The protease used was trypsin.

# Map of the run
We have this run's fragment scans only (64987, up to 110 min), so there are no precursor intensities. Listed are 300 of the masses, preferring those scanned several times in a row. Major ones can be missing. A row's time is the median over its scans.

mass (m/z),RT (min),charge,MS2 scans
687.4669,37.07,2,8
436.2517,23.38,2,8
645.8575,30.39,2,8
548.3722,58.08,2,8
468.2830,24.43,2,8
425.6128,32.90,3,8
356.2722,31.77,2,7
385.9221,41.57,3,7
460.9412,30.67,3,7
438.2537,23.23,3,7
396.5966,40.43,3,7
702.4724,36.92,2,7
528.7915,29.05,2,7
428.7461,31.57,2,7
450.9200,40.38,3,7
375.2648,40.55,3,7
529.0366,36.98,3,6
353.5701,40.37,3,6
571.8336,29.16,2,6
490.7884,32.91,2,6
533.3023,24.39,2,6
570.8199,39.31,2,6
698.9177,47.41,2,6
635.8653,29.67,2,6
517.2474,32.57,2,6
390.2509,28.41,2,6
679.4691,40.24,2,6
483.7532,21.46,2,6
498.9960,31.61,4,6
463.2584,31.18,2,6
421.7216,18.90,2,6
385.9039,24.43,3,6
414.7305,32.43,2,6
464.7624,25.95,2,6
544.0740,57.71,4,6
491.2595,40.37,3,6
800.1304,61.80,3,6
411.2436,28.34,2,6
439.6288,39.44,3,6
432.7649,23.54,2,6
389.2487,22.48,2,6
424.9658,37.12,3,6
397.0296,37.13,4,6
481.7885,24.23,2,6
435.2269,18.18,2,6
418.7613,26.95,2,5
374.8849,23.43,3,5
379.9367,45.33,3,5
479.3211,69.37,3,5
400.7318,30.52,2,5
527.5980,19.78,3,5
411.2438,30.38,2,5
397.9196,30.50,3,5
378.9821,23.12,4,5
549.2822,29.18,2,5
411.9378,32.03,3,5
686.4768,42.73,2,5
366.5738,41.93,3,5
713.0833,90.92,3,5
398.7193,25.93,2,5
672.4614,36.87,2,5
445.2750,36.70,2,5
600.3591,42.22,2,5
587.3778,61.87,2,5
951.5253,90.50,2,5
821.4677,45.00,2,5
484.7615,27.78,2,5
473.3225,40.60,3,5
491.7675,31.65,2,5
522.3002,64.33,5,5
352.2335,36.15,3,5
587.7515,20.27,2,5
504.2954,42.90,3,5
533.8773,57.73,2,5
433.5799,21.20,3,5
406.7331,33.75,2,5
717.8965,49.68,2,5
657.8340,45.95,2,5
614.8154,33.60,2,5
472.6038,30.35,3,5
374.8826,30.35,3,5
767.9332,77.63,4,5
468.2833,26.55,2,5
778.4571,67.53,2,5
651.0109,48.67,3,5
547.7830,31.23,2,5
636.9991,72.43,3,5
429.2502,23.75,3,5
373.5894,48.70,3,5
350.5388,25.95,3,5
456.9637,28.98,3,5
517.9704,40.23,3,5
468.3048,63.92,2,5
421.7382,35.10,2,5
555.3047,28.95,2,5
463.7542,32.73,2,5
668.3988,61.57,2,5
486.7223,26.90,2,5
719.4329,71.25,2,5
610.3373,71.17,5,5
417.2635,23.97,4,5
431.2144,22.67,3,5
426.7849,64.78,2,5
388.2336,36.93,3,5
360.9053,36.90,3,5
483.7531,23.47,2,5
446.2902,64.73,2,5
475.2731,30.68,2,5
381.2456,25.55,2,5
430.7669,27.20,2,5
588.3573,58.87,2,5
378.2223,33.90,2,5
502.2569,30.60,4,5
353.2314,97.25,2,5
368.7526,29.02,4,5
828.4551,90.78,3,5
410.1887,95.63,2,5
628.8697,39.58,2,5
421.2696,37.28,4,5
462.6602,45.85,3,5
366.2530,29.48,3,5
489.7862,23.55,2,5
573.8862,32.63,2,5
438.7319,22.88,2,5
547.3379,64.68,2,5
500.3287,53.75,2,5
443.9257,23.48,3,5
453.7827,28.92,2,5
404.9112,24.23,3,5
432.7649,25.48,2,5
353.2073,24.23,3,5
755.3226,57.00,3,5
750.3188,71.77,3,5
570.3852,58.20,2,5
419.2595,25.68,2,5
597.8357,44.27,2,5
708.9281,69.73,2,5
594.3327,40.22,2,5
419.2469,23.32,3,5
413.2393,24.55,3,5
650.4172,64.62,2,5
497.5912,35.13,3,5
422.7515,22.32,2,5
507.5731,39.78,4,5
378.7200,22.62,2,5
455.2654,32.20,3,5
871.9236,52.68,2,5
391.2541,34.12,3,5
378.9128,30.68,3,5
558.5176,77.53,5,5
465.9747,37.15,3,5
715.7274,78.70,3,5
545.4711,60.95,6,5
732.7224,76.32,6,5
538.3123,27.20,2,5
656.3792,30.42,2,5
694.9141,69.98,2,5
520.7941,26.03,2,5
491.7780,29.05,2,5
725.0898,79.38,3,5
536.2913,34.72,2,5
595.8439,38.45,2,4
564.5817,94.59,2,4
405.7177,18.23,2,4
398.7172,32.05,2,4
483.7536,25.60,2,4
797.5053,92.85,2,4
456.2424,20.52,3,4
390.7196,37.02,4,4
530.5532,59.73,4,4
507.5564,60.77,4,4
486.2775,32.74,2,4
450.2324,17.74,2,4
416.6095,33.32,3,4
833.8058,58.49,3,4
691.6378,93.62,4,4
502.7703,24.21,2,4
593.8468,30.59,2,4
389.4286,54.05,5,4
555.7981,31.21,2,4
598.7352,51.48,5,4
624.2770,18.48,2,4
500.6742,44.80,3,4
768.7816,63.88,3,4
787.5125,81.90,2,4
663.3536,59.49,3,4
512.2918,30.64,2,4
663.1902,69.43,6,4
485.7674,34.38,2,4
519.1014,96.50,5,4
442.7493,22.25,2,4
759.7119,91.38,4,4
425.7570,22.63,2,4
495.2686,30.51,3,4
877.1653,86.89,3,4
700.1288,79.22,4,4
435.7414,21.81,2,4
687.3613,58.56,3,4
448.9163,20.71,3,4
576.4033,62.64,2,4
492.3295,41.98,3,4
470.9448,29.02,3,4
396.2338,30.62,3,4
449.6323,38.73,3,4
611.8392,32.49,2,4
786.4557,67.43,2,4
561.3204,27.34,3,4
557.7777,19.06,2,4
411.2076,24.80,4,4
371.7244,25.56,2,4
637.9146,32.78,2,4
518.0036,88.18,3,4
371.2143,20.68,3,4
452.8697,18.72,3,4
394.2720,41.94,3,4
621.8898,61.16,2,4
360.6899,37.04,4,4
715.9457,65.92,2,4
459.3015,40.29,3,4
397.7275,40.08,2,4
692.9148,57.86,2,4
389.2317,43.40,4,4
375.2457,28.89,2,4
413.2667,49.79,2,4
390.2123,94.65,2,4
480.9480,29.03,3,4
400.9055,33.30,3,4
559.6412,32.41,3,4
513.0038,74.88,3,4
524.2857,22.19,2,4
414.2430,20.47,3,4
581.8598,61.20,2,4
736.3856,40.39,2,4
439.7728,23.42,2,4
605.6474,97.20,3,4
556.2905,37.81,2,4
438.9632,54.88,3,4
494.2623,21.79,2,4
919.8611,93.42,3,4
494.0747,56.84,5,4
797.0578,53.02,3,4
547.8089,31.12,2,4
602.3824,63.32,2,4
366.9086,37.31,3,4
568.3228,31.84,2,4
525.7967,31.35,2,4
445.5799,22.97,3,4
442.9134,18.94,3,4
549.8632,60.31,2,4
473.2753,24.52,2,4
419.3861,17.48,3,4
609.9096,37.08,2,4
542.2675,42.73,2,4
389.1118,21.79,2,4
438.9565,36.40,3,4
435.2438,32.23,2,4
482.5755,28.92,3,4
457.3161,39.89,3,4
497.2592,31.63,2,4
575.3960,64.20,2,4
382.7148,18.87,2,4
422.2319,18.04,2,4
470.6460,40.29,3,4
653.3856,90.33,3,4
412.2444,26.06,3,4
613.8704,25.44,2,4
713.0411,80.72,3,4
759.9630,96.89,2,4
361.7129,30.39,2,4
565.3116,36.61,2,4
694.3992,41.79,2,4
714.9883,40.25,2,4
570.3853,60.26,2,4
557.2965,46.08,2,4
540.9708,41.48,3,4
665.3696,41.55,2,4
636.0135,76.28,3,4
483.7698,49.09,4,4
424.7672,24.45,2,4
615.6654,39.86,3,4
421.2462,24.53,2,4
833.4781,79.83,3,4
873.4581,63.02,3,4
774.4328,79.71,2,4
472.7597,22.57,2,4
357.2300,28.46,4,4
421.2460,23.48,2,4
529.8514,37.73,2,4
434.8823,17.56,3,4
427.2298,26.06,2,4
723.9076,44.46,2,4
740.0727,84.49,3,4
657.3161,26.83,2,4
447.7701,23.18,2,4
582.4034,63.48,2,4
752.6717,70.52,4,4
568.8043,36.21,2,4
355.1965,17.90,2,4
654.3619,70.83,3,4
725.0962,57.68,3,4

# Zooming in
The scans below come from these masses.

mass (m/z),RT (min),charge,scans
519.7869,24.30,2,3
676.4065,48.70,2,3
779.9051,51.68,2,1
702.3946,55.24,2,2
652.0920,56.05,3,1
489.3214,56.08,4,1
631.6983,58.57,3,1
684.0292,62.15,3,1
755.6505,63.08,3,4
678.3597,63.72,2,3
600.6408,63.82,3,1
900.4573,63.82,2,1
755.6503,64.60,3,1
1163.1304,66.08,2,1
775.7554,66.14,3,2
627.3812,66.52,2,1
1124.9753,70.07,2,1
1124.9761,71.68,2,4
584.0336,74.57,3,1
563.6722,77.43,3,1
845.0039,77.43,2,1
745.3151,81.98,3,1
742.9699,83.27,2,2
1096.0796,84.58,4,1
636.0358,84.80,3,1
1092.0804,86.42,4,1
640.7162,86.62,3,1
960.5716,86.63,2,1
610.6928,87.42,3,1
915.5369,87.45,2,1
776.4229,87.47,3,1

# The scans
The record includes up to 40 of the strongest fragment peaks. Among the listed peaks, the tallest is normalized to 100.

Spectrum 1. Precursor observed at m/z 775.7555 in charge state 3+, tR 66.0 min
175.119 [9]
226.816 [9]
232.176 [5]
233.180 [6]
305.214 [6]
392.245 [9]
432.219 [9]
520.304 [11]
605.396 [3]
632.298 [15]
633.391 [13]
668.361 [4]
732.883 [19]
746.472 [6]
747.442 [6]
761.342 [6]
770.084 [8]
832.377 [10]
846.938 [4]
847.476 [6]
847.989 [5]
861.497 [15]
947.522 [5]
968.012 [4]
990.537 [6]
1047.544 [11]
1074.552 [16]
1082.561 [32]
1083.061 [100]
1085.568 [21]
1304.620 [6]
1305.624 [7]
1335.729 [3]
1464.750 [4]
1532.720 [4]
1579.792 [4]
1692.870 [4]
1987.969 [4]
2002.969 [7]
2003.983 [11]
Labelled peaks: 175.119 y1, 305.214 whole tag, 392.245 b1, 432.219 y3, 520.304 b2, 605.396 a3, 632.298 y5, 633.391 b3, 668.361 y9++, 732.883 y10++, 746.472 b4, 747.442 b8++, 761.342 y6, 770.084 precursor-NH3+++, 832.377 y7, 846.938 y12++, 847.476 b10++, 861.497 b5, 947.522 b12++, 990.537 b6, 1464.750 y10, 1579.792 y11, 1692.870 y12
Peptide candidates:
* [+304.2071]-SQILDEAK[+304.2071]AEAEQER, probability 99%

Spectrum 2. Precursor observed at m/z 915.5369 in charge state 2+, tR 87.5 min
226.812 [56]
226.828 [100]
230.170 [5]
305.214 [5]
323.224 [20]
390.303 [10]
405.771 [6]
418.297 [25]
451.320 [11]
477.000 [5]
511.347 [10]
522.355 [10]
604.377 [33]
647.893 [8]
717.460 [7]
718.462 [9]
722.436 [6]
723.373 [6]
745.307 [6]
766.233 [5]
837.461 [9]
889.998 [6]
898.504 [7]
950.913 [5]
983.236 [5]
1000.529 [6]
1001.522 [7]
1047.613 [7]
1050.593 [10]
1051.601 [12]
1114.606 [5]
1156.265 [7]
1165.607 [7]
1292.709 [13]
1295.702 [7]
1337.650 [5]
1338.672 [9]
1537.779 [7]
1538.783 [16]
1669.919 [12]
Labelled peaks: 305.214 whole tag, 390.303 a1, 418.297 b1, 451.320 y1, 522.355 y2, 604.377 b2, 717.460 b3, 722.436 y4, 837.461 y5, 1000.529 y6
Peptide candidates:
* [+304.2071]-IWIIYDAEAK[+304.2071], probability 99%

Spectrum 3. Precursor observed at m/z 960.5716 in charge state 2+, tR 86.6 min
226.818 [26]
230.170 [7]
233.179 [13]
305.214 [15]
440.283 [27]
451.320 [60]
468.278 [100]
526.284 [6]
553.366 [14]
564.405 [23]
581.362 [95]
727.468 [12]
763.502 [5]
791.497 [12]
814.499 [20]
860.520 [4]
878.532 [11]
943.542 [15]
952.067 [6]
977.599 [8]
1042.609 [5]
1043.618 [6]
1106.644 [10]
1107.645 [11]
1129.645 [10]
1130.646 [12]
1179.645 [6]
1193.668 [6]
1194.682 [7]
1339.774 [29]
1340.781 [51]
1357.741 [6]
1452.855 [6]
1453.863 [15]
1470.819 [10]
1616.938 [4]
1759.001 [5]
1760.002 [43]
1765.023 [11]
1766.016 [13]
Labelled peaks: 305.214 whole tag, 440.283 a1, 451.320 y1, 468.278 b1, 526.284 int PLSVE, 553.366 a2, 564.405 y2, 581.362 b2, 727.468 y3, 763.502 a4, 791.497 b4, 814.499 y4, 860.520 b5-H2O, 878.532 b5, 943.542 y5, 977.599 b6, 1042.609 y6, 1043.618 y6 iso1, 1106.644 b7, 1107.645 b7 iso1, 1129.645 y7, 1130.646 y7 iso1, 1193.668 b8, 1339.774 y9, 1452.855 y10
Peptide candidates:
* [+304.2071]-YLPLSVESYIK[+304.2071], probability 99%

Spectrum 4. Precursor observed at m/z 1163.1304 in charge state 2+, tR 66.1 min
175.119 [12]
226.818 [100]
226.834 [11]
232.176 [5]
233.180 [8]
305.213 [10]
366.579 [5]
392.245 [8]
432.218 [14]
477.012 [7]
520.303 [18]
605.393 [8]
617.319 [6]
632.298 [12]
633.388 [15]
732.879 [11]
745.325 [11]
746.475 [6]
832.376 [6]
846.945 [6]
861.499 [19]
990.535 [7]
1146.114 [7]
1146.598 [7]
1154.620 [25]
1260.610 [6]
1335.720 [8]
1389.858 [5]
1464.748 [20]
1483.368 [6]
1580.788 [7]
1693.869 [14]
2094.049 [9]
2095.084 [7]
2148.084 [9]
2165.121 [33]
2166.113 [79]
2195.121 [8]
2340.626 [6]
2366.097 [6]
The same neutral mass as scan 1, at another charge and at about the same time. Recurring here: that scan's b6, y1, y3, y5, y7, y10, y10++ and y12++.
Labelled peaks: 175.119 y1, 305.213 whole tag, 392.245 b1, 432.218 y3, 520.303 b2, 605.393 a3, 632.298 y5, 633.388 b3, 732.879 y10++, 746.475 b4, 832.376 y7, 846.945 y12++, 861.499 b5, 990.535 b6, 1154.620 precursor-NH3++, 1335.720 y9, 1464.748 y10
Peptide candidates:
* [+304.2071]-SQILDEAK[+304.2071]AEAEQER, probability 99%

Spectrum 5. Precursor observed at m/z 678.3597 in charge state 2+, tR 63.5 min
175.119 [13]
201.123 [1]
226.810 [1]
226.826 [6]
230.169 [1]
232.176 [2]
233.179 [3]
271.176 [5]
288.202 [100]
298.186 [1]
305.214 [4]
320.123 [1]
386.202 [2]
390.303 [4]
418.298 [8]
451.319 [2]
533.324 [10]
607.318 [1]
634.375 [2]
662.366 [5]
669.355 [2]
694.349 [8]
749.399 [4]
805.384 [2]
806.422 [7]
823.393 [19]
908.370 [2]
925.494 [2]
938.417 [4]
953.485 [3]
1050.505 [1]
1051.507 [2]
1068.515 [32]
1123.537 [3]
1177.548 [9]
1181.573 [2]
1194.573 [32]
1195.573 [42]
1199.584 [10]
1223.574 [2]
Labelled peaks: 175.119 y1, 271.176 y2-NH3, 288.202 y2, 305.214 whole tag, 320.123 int GFD, 386.202 y3-NH3, 390.303 a1, 418.298 b1, 533.324 b2, 607.318 y5, 634.375 a3, 662.366 b3, 669.355 precursor-H2O++, 694.349 y6, 749.399 b4, 805.384 y7-H2O, 806.422 b5, 823.393 y7, 925.494 a6, 938.417 y8, 953.485 b6, 1050.505 b7-H2O, 1068.515 b7
Peptide candidates:
* [+304.2071]-IDESGFDIR, probability 99%

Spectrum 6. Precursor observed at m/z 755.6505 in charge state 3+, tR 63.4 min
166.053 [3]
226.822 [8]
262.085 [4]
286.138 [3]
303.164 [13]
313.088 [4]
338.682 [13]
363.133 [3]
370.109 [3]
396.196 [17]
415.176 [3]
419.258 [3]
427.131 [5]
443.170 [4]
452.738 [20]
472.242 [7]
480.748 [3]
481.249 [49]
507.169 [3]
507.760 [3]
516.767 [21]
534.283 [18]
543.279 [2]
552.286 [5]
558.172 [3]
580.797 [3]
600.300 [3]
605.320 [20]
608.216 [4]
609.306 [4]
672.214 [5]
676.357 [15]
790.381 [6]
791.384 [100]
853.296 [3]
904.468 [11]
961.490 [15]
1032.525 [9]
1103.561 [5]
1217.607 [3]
Labelled peaks: 166.053 y1, 262.085 int GGM[+15.9949], 286.138 int DLG, 313.088 y2, 363.133 y4-CH4SO, 370.109 y3, 419.258 b1, 427.131 y4, 534.283 b2, 558.172 y5, 605.320 b3, 608.216 y7-CH4SO, 672.214 y7, 676.357 b4, 791.384 b5, 853.296 y10-CH4SO, 904.468 b6, 961.490 b7, 1032.525 b8, 1103.561 b9, 1217.607 b11
Peptide candidates:
* [+304.2071]-NDAADLGAAGGMGGMGGMGGM[+15.9949]M[+15.9949], probability 99%

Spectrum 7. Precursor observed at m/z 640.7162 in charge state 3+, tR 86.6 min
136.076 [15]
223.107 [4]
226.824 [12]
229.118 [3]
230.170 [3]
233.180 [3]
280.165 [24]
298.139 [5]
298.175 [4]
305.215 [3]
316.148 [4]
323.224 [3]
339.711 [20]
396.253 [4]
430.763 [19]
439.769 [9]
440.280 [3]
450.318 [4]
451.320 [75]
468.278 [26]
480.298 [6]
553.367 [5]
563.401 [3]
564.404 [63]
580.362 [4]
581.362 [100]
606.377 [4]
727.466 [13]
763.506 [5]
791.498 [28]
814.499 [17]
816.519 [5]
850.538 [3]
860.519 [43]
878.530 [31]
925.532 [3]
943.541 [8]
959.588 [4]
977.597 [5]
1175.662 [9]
The same neutral mass as scan 3, at another charge and at about the same time. Shared peaks include that scan's b4, b5, b6, y1, y2, y3, y4 and y5.
Labelled peaks: 136.076 imm(Y), 229.118 int VE, 280.165 int PLS-H2O, 298.139 int SVE-H2O, 298.175 int PLS, 305.215 whole tag, 316.148 int SVE, 440.280 a1, 451.320 y1, 468.278 b1, 553.367 a2, 564.404 y2, 581.362 b2, 727.466 y3, 763.506 a4, 791.498 b4, 814.499 y4, 850.538 a5, 860.519 b5-H2O, 878.530 b5, 925.532 y5-H2O, 943.541 y5, 959.588 b6-H2O, 977.597 b6, 1175.662 b8-H2O
Peptide candidates:
* [+304.2071]-YLPLSVESYIK[+304.2071], probability 99%

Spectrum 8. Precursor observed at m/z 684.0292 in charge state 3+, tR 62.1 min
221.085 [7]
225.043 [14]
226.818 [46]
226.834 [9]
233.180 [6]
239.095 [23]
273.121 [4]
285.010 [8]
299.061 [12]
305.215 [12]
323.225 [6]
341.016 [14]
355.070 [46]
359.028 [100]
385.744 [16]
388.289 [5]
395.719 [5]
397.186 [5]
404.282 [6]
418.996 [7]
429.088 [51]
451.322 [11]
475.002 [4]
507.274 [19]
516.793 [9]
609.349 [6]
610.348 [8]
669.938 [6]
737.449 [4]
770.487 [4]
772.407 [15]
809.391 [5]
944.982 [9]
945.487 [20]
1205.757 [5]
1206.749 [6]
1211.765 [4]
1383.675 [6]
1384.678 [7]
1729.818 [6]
Labelled peaks: 305.215 whole tag, 385.744 y3++, 451.322 y1, 507.274 b2, 516.793 y5++, 770.487 y3, 772.407 y10++
Peptide candidates:
* [+304.2071]-SN[+0.9840]PLGEDFDYRK[+304.2071], probability 45%

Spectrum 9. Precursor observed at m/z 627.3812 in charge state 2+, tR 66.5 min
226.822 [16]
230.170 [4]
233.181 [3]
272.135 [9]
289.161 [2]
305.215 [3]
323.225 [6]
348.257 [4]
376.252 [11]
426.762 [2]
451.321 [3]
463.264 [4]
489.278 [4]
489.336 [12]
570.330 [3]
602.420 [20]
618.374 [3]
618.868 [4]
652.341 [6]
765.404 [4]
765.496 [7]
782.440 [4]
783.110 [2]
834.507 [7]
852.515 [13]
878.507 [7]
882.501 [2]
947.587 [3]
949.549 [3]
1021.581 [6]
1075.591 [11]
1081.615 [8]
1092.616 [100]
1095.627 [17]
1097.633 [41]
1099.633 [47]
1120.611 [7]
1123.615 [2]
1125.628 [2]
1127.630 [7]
Labelled peaks: 272.135 y2-NH3, 289.161 y2, 305.215 whole tag, 348.257 a1, 376.252 b1, 489.278 y4, 489.336 b2, 602.420 b3, 618.374 precursor-H2O++, 618.868 precursor-NH3++, 652.341 y5, 834.507 b5-H2O, 852.515 b5, 878.507 y7, 947.587 b6-H2O
Peptide candidates:
* [+304.2071]-ALLYSINR, probability 99%

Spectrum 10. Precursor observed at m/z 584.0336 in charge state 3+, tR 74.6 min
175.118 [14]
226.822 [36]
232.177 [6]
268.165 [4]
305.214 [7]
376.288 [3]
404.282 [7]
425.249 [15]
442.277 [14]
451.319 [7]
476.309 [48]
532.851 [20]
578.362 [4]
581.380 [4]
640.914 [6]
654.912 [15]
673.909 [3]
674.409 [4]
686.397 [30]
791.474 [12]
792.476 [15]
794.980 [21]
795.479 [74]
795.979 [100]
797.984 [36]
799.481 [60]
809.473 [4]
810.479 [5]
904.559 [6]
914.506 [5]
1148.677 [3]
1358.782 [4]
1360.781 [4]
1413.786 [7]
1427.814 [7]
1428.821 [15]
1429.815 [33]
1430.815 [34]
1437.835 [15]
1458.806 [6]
Labelled peaks: 175.118 y1, 268.165 int PGL, 305.214 whole tag, 376.288 a1, 404.282 b1, 425.249 y4-NH3, 442.277 y4, 476.309 b3++, 532.851 b4++, 578.362 precursor-NH3+++, 581.380 b5++, 654.912 b6++, 673.909 y9++, 674.409 y9++ iso1, 686.397 y6, 799.481 y7, 914.506 y8
Peptide candidates:
* [+304.2071]-VK[+304.2071]DIPFPGLR, probability 99%

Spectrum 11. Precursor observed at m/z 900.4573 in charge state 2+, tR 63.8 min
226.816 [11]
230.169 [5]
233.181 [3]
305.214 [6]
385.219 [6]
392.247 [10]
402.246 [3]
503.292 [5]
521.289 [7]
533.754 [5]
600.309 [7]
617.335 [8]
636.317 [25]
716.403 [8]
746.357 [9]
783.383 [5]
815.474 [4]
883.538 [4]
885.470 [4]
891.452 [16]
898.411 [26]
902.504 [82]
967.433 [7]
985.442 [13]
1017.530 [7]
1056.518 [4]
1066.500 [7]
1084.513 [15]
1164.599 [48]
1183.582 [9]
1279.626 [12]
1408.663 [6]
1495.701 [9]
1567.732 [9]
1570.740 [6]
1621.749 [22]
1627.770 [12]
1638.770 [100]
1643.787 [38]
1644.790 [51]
Labelled peaks: 305.214 whole tag, 385.219 y3-NH3, 392.247 b1, 402.246 y3, 503.292 y4, 521.289 b2, 600.309 y5-NH3, 617.335 y5, 636.317 b3, 716.403 y6, 783.383 b4, 815.474 y7, 885.470 y8-NH3, 891.452 precursor-H2O++, 898.411 b5, 902.504 y8, 967.433 b6-H2O, 985.442 b6, 1017.530 y9, 1056.518 a7, 1066.500 b7-H2O, 1084.513 b7, 1164.599 y10, 1183.582 b8, 1279.626 y11, 1408.663 y12
Peptide candidates:
* [+304.2071]-SEDFDSVVNTNLR, probability 99%

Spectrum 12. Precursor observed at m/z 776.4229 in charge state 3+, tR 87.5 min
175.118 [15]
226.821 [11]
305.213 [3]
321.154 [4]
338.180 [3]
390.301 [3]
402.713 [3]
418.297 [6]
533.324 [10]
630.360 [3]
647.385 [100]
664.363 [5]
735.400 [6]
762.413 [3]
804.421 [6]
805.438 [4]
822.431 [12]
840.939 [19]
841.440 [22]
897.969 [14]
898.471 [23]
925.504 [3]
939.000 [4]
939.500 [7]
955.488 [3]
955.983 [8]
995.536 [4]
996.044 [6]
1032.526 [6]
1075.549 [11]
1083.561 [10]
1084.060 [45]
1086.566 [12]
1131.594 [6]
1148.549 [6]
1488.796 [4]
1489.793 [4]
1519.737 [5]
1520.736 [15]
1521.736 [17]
Labelled peaks: 175.118 y1, 305.213 whole tag, 321.154 y2-NH3, 338.180 y2, 390.301 a1, 418.297 b1, 533.324 b2, 630.360 y5-NH3, 647.385 y5, 664.363 b3, 735.400 b4, 762.413 y6, 804.421 b5-H2O, 822.431 b5, 840.939 b12++, 841.440 b12++ iso1, 897.969 y15++, 898.471 y15++ iso1, 939.000 b14++, 939.500 b14++ iso1, 955.488 y16++, 995.536 b15++, 996.044 b15++ iso1, 1032.526 y8-NH3, 1131.594 y9-NH3, 1488.796 y12-NH3, 1489.793 y12-NH3 iso1
Peptide candidates:
* [+304.2071]-IDMASPFIVMRDPVLYR, probability 99%

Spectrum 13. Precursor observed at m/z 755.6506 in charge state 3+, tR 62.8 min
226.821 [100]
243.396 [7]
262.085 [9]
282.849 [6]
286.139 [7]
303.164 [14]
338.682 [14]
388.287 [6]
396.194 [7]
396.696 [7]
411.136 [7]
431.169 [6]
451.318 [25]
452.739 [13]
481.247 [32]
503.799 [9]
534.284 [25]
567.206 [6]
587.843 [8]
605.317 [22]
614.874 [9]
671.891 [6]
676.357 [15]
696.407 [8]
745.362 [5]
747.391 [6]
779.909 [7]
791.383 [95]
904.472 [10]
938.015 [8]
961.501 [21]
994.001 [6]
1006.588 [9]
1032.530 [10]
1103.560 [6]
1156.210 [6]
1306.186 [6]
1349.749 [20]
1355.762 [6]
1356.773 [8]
Labelled peaks: 262.085 int GGM[+15.9949], 286.139 int DLG, 411.136 y4, 534.284 b2, 605.317 b3, 676.357 b4, 791.383 b5, 904.472 b6, 961.501 b7, 1032.530 b8, 1103.560 b9
Peptide candidates:
* [+304.2071]-NDAADLGAAGGM[+15.9949]GGMGGMGGM[+15.9949]M, probability 20%
* [+304.2071]-NDAADLGAAGGMGGM[+15.9949]GGMGGM[+15.9949]M, probability 20%
* [+304.2071]-NDAADLGAAGGMGGMGGM[+15.9949]GGM[+15.9949]M, probability 15%
* [+304.2071]-NDAADLGAAGGM[+15.9949]GGMGGMGGMM[+15.9949], probability 5%

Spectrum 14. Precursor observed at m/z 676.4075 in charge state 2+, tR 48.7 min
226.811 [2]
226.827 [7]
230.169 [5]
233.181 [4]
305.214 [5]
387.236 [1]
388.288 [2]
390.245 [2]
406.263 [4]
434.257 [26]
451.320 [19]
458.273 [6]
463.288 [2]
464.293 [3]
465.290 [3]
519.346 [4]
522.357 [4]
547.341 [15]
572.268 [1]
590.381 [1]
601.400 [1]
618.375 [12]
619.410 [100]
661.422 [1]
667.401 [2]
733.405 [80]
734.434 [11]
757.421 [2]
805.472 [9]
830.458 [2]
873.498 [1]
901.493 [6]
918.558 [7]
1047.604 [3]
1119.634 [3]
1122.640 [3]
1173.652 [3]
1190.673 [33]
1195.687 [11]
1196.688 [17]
Labelled peaks: 305.214 whole tag, 406.263 a1, 434.257 b1, 451.320 y1, 519.346 a2, 522.357 y2, 547.341 b2, 590.381 a3, 601.400 y3-H2O, 618.375 b3, 619.410 y3, 667.401 precursor-H2O++, 733.405 b4, 734.434 y4, 805.472 y5, 830.458 b5, 873.498 a6, 901.493 b6, 918.558 y6
Peptide candidates:
* [+304.2071]-EIADPAK[+304.2071], probability 99%

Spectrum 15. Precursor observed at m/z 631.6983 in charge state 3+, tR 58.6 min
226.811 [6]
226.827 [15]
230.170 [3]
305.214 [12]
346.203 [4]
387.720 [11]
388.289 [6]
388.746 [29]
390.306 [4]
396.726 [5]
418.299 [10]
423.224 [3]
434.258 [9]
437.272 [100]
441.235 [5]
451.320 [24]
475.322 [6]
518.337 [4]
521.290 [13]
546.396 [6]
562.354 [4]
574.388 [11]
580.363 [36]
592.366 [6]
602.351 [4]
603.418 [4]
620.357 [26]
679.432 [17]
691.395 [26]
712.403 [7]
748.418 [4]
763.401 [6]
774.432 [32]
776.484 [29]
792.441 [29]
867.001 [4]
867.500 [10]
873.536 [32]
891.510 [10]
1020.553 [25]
Labelled peaks: 305.214 whole tag, 388.746 y4++, 423.224 int VEPP, 434.258 b1, 437.272 y5++, 451.320 y1, 521.290 b2, 562.354 y2-H2O, 580.363 y2, 592.366 a3, 602.351 b3-H2O, 620.357 b3, 679.432 y3, 691.395 b4, 774.432 b5-H2O, 776.484 y4, 792.441 b5, 873.536 y5, 891.510 b6, 1020.553 b7
Peptide candidates:
* [+304.2071]-ESVATVEPPVEK[+304.2071], probability 99%

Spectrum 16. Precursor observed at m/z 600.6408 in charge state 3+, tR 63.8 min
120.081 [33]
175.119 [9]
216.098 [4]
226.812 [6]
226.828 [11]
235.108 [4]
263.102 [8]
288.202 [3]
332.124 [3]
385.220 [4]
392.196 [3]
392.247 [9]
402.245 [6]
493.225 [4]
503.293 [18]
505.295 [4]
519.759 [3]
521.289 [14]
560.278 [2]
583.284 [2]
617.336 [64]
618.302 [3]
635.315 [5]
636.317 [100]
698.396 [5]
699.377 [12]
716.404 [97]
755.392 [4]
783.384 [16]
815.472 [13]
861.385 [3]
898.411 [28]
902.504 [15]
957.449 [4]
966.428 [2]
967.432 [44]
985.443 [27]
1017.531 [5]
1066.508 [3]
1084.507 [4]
Same neutral mass as scan 11, in a different charge state and at about the same time. Recurring here: that scan's b7, y3, y4, y5, y6, y7, y8 and y9.
Labelled peaks: 120.081 imm(F), 175.119 y1, 216.098 int NT, 235.108 int DF-CO, 263.102 int DF, 288.202 y2, 385.220 y3-NH3, 392.247 b1, 402.245 y3, 503.293 y4, 521.289 b2, 617.336 y5, 618.302 b3-H2O, 636.317 b3, 698.396 y6-H2O, 699.377 y6-NH3, 716.404 y6, 755.392 a4, 783.384 b4, 815.472 y7, 898.411 b5, 902.504 y8, 957.449 a6, 967.432 b6-H2O, 985.443 b6, 1017.531 y9, 1066.508 b7-H2O, 1084.507 b7
Peptide candidates:
* [+304.2071]-SEDFDSVVNTNLR, probability 99%

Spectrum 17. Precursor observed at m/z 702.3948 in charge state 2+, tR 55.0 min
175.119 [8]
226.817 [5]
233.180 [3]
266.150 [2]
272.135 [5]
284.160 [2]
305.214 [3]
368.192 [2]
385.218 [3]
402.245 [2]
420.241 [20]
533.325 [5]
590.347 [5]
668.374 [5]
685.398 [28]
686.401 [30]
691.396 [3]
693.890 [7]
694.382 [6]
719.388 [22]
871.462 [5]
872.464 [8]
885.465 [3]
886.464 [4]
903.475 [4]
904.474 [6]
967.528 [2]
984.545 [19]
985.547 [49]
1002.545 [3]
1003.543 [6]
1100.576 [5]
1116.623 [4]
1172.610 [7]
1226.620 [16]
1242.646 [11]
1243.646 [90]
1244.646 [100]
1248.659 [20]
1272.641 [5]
Labelled peaks: 175.119 y1, 266.150 int PSV-H2O, 272.135 y2-NH3, 284.160 int PSV, 305.214 whole tag, 385.218 y3-NH3, 402.245 y3, 420.241 b1, 533.325 b2, 590.347 b3, 668.374 y6-NH3, 685.398 y6, 691.396 a4, 719.388 b4, 871.462 y8, 885.465 b6-H2O, 903.475 b6, 967.528 y9-NH3, 984.545 y9, 1002.545 b7
Peptide candidates:
* [+304.2071]-DIGEPSVLNR, probability 99%

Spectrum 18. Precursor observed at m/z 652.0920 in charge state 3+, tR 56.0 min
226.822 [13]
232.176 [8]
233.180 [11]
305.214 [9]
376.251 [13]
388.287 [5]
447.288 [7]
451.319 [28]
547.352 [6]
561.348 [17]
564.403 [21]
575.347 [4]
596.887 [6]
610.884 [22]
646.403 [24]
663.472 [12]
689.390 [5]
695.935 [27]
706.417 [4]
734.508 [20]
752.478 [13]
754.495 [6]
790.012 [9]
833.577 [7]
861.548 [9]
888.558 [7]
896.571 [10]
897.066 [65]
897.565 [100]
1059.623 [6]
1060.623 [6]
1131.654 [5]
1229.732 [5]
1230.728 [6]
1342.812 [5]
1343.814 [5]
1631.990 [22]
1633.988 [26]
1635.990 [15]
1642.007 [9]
Labelled peaks: 305.214 whole tag, 376.251 b1, 447.288 b2, 451.319 y1, 547.352 a4, 561.348 b6++, 564.403 y2, 575.347 b4, 610.884 b7++, 646.403 b8++, 663.472 y3, 689.390 b5, 695.935 b9++, 734.508 y4, 752.478 b10++, 754.495 y9++, 790.012 y10++, 833.577 y5
Peptide candidates:
* [+304.2071]-AAGANK[+304.2071]VAVIK[+304.2071], probability 99%

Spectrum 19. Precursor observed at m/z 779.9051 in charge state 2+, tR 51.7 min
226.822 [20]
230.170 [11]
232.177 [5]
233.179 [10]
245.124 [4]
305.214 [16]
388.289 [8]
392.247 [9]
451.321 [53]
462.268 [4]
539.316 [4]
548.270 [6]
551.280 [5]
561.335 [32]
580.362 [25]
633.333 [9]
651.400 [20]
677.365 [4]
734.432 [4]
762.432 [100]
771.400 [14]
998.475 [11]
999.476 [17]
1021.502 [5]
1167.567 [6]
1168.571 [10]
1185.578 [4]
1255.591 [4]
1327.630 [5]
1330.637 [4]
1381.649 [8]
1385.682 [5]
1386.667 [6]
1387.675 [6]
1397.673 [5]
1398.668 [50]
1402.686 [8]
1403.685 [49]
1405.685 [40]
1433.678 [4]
Labelled peaks: 245.124 y2-NH3, 305.214 whole tag, 392.247 b1, 462.268 y4, 539.316 b2, 561.335 y5, 771.400 precursor-NH3++, 998.475 b6, 1167.567 y10
Peptide candidates:
* [+304.2071]-SFSQEDVSISR, probability 90%

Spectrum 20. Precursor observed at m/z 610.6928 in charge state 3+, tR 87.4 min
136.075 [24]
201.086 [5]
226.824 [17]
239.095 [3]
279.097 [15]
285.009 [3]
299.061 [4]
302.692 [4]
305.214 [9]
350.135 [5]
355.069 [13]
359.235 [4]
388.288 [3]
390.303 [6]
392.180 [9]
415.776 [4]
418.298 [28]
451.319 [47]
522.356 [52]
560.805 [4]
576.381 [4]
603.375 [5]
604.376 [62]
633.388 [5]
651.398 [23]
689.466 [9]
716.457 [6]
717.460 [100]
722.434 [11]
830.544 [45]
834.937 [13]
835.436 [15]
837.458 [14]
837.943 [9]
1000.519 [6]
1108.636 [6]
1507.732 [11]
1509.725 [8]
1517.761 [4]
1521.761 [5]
The same neutral mass as scan 2, at another charge and at about the same time. Recurring here: that scan's b1, b2, b3, y1, y2, y4, y5 and y6.
Labelled peaks: 136.075 imm(Y), 201.086 int AE, 279.097 int YD, 305.214 whole tag, 350.135 int YDA, 390.303 a1, 392.180 int IYD, 418.298 b1, 451.319 y1, 522.356 y2, 576.381 a2, 604.376 b2, 633.388 y3-H2O, 651.398 y3, 689.466 a3, 717.460 b3, 722.434 y4, 830.544 b4, 837.458 y5, 1000.519 y6, 1108.636 b6
Peptide candidates:
* [+304.2071]-IWIIYDAEAK[+304.2071], probability 99%

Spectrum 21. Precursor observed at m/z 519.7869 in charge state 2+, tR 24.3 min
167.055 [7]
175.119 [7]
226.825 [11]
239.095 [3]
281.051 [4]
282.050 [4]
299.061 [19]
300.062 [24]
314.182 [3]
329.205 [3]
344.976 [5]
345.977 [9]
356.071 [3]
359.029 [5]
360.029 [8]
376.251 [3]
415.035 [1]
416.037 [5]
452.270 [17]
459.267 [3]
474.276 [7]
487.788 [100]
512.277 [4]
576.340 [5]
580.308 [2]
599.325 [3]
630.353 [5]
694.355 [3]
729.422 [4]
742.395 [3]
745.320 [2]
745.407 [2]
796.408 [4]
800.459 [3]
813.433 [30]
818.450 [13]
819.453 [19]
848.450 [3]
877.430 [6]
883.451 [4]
Labelled peaks: 175.119 y1, 376.251 b1, 459.267 y4, 487.788 precursor-CH4SO++, 580.308 b3, 599.325 y6-CH4SO, 630.353 b4-CH4SO, 694.355 b4, 729.422 b5-CH4SO, 800.459 b6-CH4SO
Peptide candidates:
* [+304.2071]-AGM[+15.9949]NVAR, probability 90%

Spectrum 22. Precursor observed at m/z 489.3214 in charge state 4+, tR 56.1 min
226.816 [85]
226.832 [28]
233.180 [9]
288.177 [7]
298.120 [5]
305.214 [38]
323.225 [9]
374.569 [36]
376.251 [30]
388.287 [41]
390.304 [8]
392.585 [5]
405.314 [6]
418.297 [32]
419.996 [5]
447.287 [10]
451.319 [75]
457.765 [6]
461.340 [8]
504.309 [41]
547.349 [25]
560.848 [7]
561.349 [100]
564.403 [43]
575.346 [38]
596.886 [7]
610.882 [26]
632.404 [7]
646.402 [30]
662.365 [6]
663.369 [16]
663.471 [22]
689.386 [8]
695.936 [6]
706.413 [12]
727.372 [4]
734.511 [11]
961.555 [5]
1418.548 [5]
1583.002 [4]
The same neutral mass as scan 18, at another charge and at about the same time. The peaks in common include that scan's b6++, b7++, b8++, b9++, y1, y2, y3 and y4.
Labelled peaks: 305.214 whole tag, 376.251 b1, 447.287 b2, 451.319 y1, 504.309 b3, 547.349 a4, 561.349 b6++, 564.403 y2, 575.346 b4, 610.882 b7++, 646.402 b8++, 663.471 y3, 689.386 b5, 695.936 b9++, 734.511 y4
Peptide candidates:
* [+304.2071]-AAGANK[+304.2071]VAVIK[+304.2071], probability 99%

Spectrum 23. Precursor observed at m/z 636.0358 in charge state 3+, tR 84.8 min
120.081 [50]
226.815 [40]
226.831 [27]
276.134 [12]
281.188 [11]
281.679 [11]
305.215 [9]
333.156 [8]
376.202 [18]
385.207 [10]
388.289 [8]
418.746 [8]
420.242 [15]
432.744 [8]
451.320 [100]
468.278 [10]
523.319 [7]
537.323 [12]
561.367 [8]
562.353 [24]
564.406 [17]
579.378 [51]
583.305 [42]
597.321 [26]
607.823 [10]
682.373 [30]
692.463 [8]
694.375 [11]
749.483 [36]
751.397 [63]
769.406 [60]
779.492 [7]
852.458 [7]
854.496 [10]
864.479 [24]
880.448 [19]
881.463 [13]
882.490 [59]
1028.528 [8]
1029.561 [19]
Labelled peaks: 120.081 imm(F), 276.134 int FQ, 281.679 y2-NH3++, 305.215 whole tag, 333.156 int FQG, 420.242 b1, 451.320 y1, 561.367 y2-H2O, 562.353 y2-NH3, 579.378 y2, 583.305 b2, 682.373 b3, 692.463 y3, 749.483 y4, 751.397 b4-H2O, 769.406 b4, 854.496 a5, 864.479 b5-H2O, 882.490 b5, 1029.561 b6
Peptide candidates:
* [+304.2071]-DYVSLFQGLQK[+304.2071], probability 99%

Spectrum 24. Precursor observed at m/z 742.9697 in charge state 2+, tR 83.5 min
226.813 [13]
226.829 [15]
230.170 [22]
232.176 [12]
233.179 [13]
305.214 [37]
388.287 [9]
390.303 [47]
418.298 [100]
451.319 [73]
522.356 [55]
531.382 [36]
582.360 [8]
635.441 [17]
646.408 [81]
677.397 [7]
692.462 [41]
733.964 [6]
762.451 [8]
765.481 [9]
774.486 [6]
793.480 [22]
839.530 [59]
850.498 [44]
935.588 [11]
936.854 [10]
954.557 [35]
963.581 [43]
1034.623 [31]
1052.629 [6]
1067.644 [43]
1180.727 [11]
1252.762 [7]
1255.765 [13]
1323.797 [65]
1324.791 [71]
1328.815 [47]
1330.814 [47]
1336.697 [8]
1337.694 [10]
Labelled peaks: 305.214 whole tag, 390.303 a1, 418.298 b1, 451.319 y1, 522.356 y2, 531.382 b2, 635.441 y3, 646.408 b3, 692.462 y4, 733.964 precursor-H2O++, 765.481 a4, 793.480 b4, 839.530 y5, 850.498 b5, 935.588 a6, 954.557 y6, 963.581 b6, 1034.623 b7, 1067.644 y7
Peptide candidates:
* [+304.2071]-IIDFGIAK[+304.2071], probability 99%

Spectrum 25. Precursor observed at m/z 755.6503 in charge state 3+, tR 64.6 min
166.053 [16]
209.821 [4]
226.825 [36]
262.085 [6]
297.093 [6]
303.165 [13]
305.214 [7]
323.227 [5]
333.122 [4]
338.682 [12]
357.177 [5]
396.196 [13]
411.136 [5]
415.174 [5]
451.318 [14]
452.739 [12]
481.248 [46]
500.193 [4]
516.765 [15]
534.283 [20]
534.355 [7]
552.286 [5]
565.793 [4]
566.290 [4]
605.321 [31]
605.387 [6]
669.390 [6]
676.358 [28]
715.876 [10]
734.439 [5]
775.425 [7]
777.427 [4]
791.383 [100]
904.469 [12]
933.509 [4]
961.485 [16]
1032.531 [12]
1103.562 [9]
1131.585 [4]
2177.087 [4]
Labelled peaks: 166.053 y1, 262.085 int GGM[+15.9949], 297.093 y2, 305.214 whole tag, 357.177 int ADLG, 411.136 y4, 534.283 b2, 605.321 b3, 676.358 b4, 791.383 b5, 904.469 b6, 961.485 b7, 1032.531 b8, 1103.562 b9
Peptide candidates:
* [+304.2071]-NDAADLGAAGGMGGMGGM[+15.9949]GGMM[+15.9949], probability 30%
* [+304.2071]-NDAADLGAAGGM[+15.9949]GGMGGMGGMM[+15.9949], probability 30%
* [+304.2071]-NDAADLGAAGGMGGM[+15.9949]GGMGGMM[+15.9949], probability 30%

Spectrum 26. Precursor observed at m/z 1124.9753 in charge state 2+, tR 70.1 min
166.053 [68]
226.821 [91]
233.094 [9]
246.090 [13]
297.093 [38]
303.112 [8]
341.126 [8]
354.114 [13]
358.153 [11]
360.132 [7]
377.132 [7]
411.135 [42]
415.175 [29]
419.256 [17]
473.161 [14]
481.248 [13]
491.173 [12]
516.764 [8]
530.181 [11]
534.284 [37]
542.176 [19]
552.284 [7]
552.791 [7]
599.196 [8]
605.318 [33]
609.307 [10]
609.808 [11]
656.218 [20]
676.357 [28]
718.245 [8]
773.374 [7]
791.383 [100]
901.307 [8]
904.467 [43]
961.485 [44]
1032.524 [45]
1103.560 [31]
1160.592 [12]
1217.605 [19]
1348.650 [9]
Against scan 6, the neutral mass is about 15.99 Da lighter. The peaks in common include that scan's b4, b5, b6, b7, b8, b9, b11 and y1. Shifted by that mass: scan 6's y2 to 297.093, y3 to 354.114, y4 to 411.135, y5 to 542.176, y7 to 656.218.
Labelled peaks: 166.053 y1, 233.094 y2-CH4SO, 246.090 int GGM, 297.093 y2, 303.112 int GGMG, 354.114 y3, 377.132 int MGGM, 411.135 y4, 419.256 b1, 534.284 b2, 542.176 y5, 599.196 y6, 605.318 b3, 656.218 y7, 676.357 b4, 773.374 b5-H2O, 791.383 b5, 901.307 y10, 904.467 b6, 961.485 b7, 1032.524 b8, 1103.560 b9, 1160.592 b10, 1217.605 b11, 1348.650 b12
Peptide candidates:
* [+304.2071]-NDAADLGAAGGMGGMGGMGGMM[+15.9949], probability 98%

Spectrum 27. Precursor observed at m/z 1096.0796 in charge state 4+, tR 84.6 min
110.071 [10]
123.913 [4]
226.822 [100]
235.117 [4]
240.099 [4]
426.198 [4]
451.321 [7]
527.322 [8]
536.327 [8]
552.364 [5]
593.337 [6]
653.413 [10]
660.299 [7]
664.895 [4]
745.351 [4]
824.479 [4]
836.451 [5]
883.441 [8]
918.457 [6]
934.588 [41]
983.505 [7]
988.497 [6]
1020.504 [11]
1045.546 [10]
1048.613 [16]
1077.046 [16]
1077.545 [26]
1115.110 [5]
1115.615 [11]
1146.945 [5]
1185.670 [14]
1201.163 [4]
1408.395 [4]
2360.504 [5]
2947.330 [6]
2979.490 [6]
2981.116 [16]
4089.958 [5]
Labelled peaks: 110.071 imm(H), 235.117 int HP, 426.198 int PAEQ, 451.321 y1, 527.322 y7-H2O++, 536.327 y7++, 552.364 y2, 593.337 b8++, 653.413 y3, 660.299 int PAEQYA, 664.895 y10++, 836.451 b5, 918.457 b14++, 934.588 y6, 1020.504 b16++, 1048.613 b7, 1077.046 b17++, 1077.545 b17++ iso1, 1115.110 y18++, 1115.615 y18++ iso1, 1185.670 b8
Peptide candidates:
* [+304.2071]-VNGFNVLHPM[+15.9949]GYDAFGLPAEQYAIQTGVHPAITTK[+304.2071], probability 90%

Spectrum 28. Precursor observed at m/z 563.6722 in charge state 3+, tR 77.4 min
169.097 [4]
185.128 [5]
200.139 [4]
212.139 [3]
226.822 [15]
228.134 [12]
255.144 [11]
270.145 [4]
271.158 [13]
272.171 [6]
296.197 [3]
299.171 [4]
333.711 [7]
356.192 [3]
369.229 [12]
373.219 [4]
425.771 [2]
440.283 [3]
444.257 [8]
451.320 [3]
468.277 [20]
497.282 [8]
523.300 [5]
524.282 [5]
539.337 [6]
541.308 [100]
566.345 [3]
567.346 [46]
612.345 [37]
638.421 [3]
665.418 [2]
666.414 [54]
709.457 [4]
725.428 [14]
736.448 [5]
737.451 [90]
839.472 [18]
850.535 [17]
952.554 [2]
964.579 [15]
Labelled peaks: 169.097 int AP, 185.128 int AL, 200.139 int LN-CO, 228.134 int LN, 255.144 y2-NH3, 270.145 int PAT, 271.158 y5++, 272.171 y2, 299.171 int ALN, 356.192 y3-NH3, 373.219 y3, 440.283 a1, 444.257 y4, 468.277 b1, 523.300 y5-H2O, 524.282 y5-NH3, 541.308 y5, 567.346 b2, 612.345 y6, 638.421 a3, 666.414 b3, 709.457 a4, 725.428 y7, 737.451 b4, 839.472 y8, 850.535 b5, 952.554 y9, 964.579 b6
Peptide candidates:
* [+304.2071]-YVVALNLAPATPR, probability 99%

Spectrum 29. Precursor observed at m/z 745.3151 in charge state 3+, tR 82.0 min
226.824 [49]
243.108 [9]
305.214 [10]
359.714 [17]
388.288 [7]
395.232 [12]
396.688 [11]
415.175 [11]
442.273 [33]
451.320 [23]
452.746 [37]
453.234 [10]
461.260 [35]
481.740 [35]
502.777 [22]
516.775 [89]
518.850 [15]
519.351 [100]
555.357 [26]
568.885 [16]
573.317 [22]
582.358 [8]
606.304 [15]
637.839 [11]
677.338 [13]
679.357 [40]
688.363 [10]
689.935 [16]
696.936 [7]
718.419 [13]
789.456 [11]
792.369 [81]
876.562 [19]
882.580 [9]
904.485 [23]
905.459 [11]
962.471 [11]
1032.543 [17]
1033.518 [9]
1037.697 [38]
Labelled peaks: 305.214 whole tag, 606.304 b3, 677.338 b4, 792.369 b5, 905.459 b6, 962.471 b7, 1033.518 b8
Peptide candidates:
* [+304.2071]-N[+0.9840]DAADLGAAGGMGGMGGMGGMM, probability 85%

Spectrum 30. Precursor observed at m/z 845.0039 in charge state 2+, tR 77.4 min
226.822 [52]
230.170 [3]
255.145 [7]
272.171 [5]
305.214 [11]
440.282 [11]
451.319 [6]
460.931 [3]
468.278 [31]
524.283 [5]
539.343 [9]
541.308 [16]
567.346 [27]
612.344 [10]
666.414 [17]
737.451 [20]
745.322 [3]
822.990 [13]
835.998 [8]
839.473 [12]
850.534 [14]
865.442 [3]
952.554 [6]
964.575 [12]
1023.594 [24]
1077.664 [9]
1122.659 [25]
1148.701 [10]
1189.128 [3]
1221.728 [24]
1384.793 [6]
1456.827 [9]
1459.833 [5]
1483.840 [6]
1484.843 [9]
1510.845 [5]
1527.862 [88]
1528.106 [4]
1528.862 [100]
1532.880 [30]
Same neutral mass as scan 28, in a different charge state and at about the same time. The peaks in common include scan 28's b4, b5, b6, y2, y5, y6, y8 and y9.
Labelled peaks: 255.145 y2-NH3, 272.171 y2, 305.214 whole tag, 440.282 a1, 468.278 b1, 524.283 y5-NH3, 541.308 y5, 567.346 b2, 612.344 y6, 666.414 b3, 737.451 b4, 835.998 precursor-H2O++, 839.473 y8, 850.534 b5, 952.554 y9, 964.575 b6, 1023.594 y10, 1077.664 b7, 1122.659 y11, 1148.701 b8, 1221.728 y12
Peptide candidates:
* [+304.2071]-YVVALNLAPATPR, probability 99%

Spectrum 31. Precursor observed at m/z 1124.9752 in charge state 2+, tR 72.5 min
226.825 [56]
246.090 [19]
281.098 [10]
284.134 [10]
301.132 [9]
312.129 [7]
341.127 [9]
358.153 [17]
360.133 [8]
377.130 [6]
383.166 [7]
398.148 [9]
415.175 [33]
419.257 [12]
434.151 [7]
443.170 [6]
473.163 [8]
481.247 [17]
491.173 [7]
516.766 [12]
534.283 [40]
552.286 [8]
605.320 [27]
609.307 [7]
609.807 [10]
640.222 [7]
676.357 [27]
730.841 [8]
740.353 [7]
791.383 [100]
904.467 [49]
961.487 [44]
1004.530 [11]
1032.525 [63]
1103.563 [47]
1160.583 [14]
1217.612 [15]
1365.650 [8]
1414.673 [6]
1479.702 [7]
Labelled peaks: 246.090 int GGM, 281.098 y2, 377.130 y4-H2O, 419.257 b1, 534.283 b2, 605.320 b3, 640.222 y7, 676.357 b4, 791.383 b5, 904.467 b6, 961.487 b7, 1004.530 a8, 1032.525 b8, 1103.563 b9, 1160.583 b10, 1217.612 b11
Peptide candidates:
* [+304.2071]-NDAADLGAAGGM[+15.9949]GGMGGMGGMM, probability 50%
* [+304.2071]-NDAADLGAAGGMGGM[+15.9949]GGMGGMM, probability 40%
* [+304.2071]-NDAADLGAAGGMGGMGGM[+15.9949]GGMM, probability 5%

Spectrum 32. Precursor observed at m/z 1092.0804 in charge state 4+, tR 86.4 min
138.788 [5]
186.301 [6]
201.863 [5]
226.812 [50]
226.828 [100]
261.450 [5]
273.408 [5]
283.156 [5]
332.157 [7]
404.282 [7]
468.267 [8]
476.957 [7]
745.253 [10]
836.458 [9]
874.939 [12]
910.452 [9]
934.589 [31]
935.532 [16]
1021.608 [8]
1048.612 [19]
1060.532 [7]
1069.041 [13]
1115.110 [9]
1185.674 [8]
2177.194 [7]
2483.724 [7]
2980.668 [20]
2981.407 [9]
Compared with scan 27, the neutral mass is about 16.00 Da lighter. Shared peaks include scan 27's b5, b7, b8, y6 and y18++. Moved by the same mass, divided by the ion's charge: scan 27's b14++ to 910.452, b17++ to 1069.041.
Labelled peaks: 404.282 b1, 836.458 b5, 874.939 b13++, 910.452 b14++, 934.589 y6, 935.532 b6, 1048.612 b7, 1060.532 b17-NH3++, 1069.041 b17++, 1115.110 y18++, 1185.674 b8
Peptide candidates:
* [+304.2071]-VNGFNVLHPMGYDAFGLPAEQYAIQTGVHPAITTK[+304.2071], probability 90%

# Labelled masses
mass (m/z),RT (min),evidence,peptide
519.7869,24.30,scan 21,[+304.2071]-AGM[+15.9949]NVAR
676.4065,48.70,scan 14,[+304.2071]-EIADPAK[+304.2071]
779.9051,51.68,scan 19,[+304.2071]-SFSQEDVSISR
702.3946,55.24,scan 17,[+304.2071]-DIGEPSVLNR
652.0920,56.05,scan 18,[+304.2071]-AAGANK[+304.2071]VAVIK[+304.2071]
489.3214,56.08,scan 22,[+304.2071]-AAGANK[+304.2071]VAVIK[+304.2071]
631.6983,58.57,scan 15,[+304.2071]-ESVATVEPPVEK[+304.2071]
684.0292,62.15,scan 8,[+304.2071]-SN[+0.9840]PLGEDFDYRK[+304.2071] (only a guess)
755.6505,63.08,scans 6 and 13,[+304.2071]-NDAADLGAAGGMGGMGGMGGM[+15.9949]M[+15.9949]
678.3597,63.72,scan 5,[+304.2071]-IDESGFDIR
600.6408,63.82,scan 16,[+304.2071]-SEDFDSVVNTNLR
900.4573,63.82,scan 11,[+304.2071]-SEDFDSVVNTNLR
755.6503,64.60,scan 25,[+304.2071]-NDAADLGAAGGMGGMGGM[+15.9949]GGMM[+15.9949] (site uncertain)
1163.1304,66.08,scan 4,[+304.2071]-SQILDEAK[+304.2071]AEAEQER
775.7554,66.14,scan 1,[+304.2071]-SQILDEAK[+304.2071]AEAEQER
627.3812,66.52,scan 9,[+304.2071]-ALLYSINR
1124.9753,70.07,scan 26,[+304.2071]-NDAADLGAAGGMGGMGGMGGMM[+15.9949]
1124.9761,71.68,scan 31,[+304.2071]-NDAADLGAAGGM[+15.9949]GGMGGMGGMM (site uncertain)
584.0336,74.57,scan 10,[+304.2071]-VK[+304.2071]DIPFPGLR
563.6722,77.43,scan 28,[+304.2071]-YVVALNLAPATPR
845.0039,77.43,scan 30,[+304.2071]-YVVALNLAPATPR
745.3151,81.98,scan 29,[+304.2071]-N[+0.9840]DAADLGAAGGMGGMGGMGGMM
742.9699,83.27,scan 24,[+304.2071]-IIDFGIAK[+304.2071]
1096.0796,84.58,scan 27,[+304.2071]-VNGFNVLHPM[+15.9949]GYDAFGLPAEQYAIQTGVHPAITTK[+304.2071]
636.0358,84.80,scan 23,[+304.2071]-DYVSLFQGLQK[+304.2071]
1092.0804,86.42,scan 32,[+304.2071]-VNGFNVLHPMGYDAFGLPAEQYAIQTGVHPAITTK[+304.2071]
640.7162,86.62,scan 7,[+304.2071]-YLPLSVESYIK[+304.2071]
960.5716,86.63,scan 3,[+304.2071]-YLPLSVESYIK[+304.2071]
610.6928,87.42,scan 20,[+304.2071]-IWIIYDAEAK[+304.2071]
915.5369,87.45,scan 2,[+304.2071]-IWIIYDAEAK[+304.2071]
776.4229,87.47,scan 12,[+304.2071]-IDMASPFIVMRDPVLYR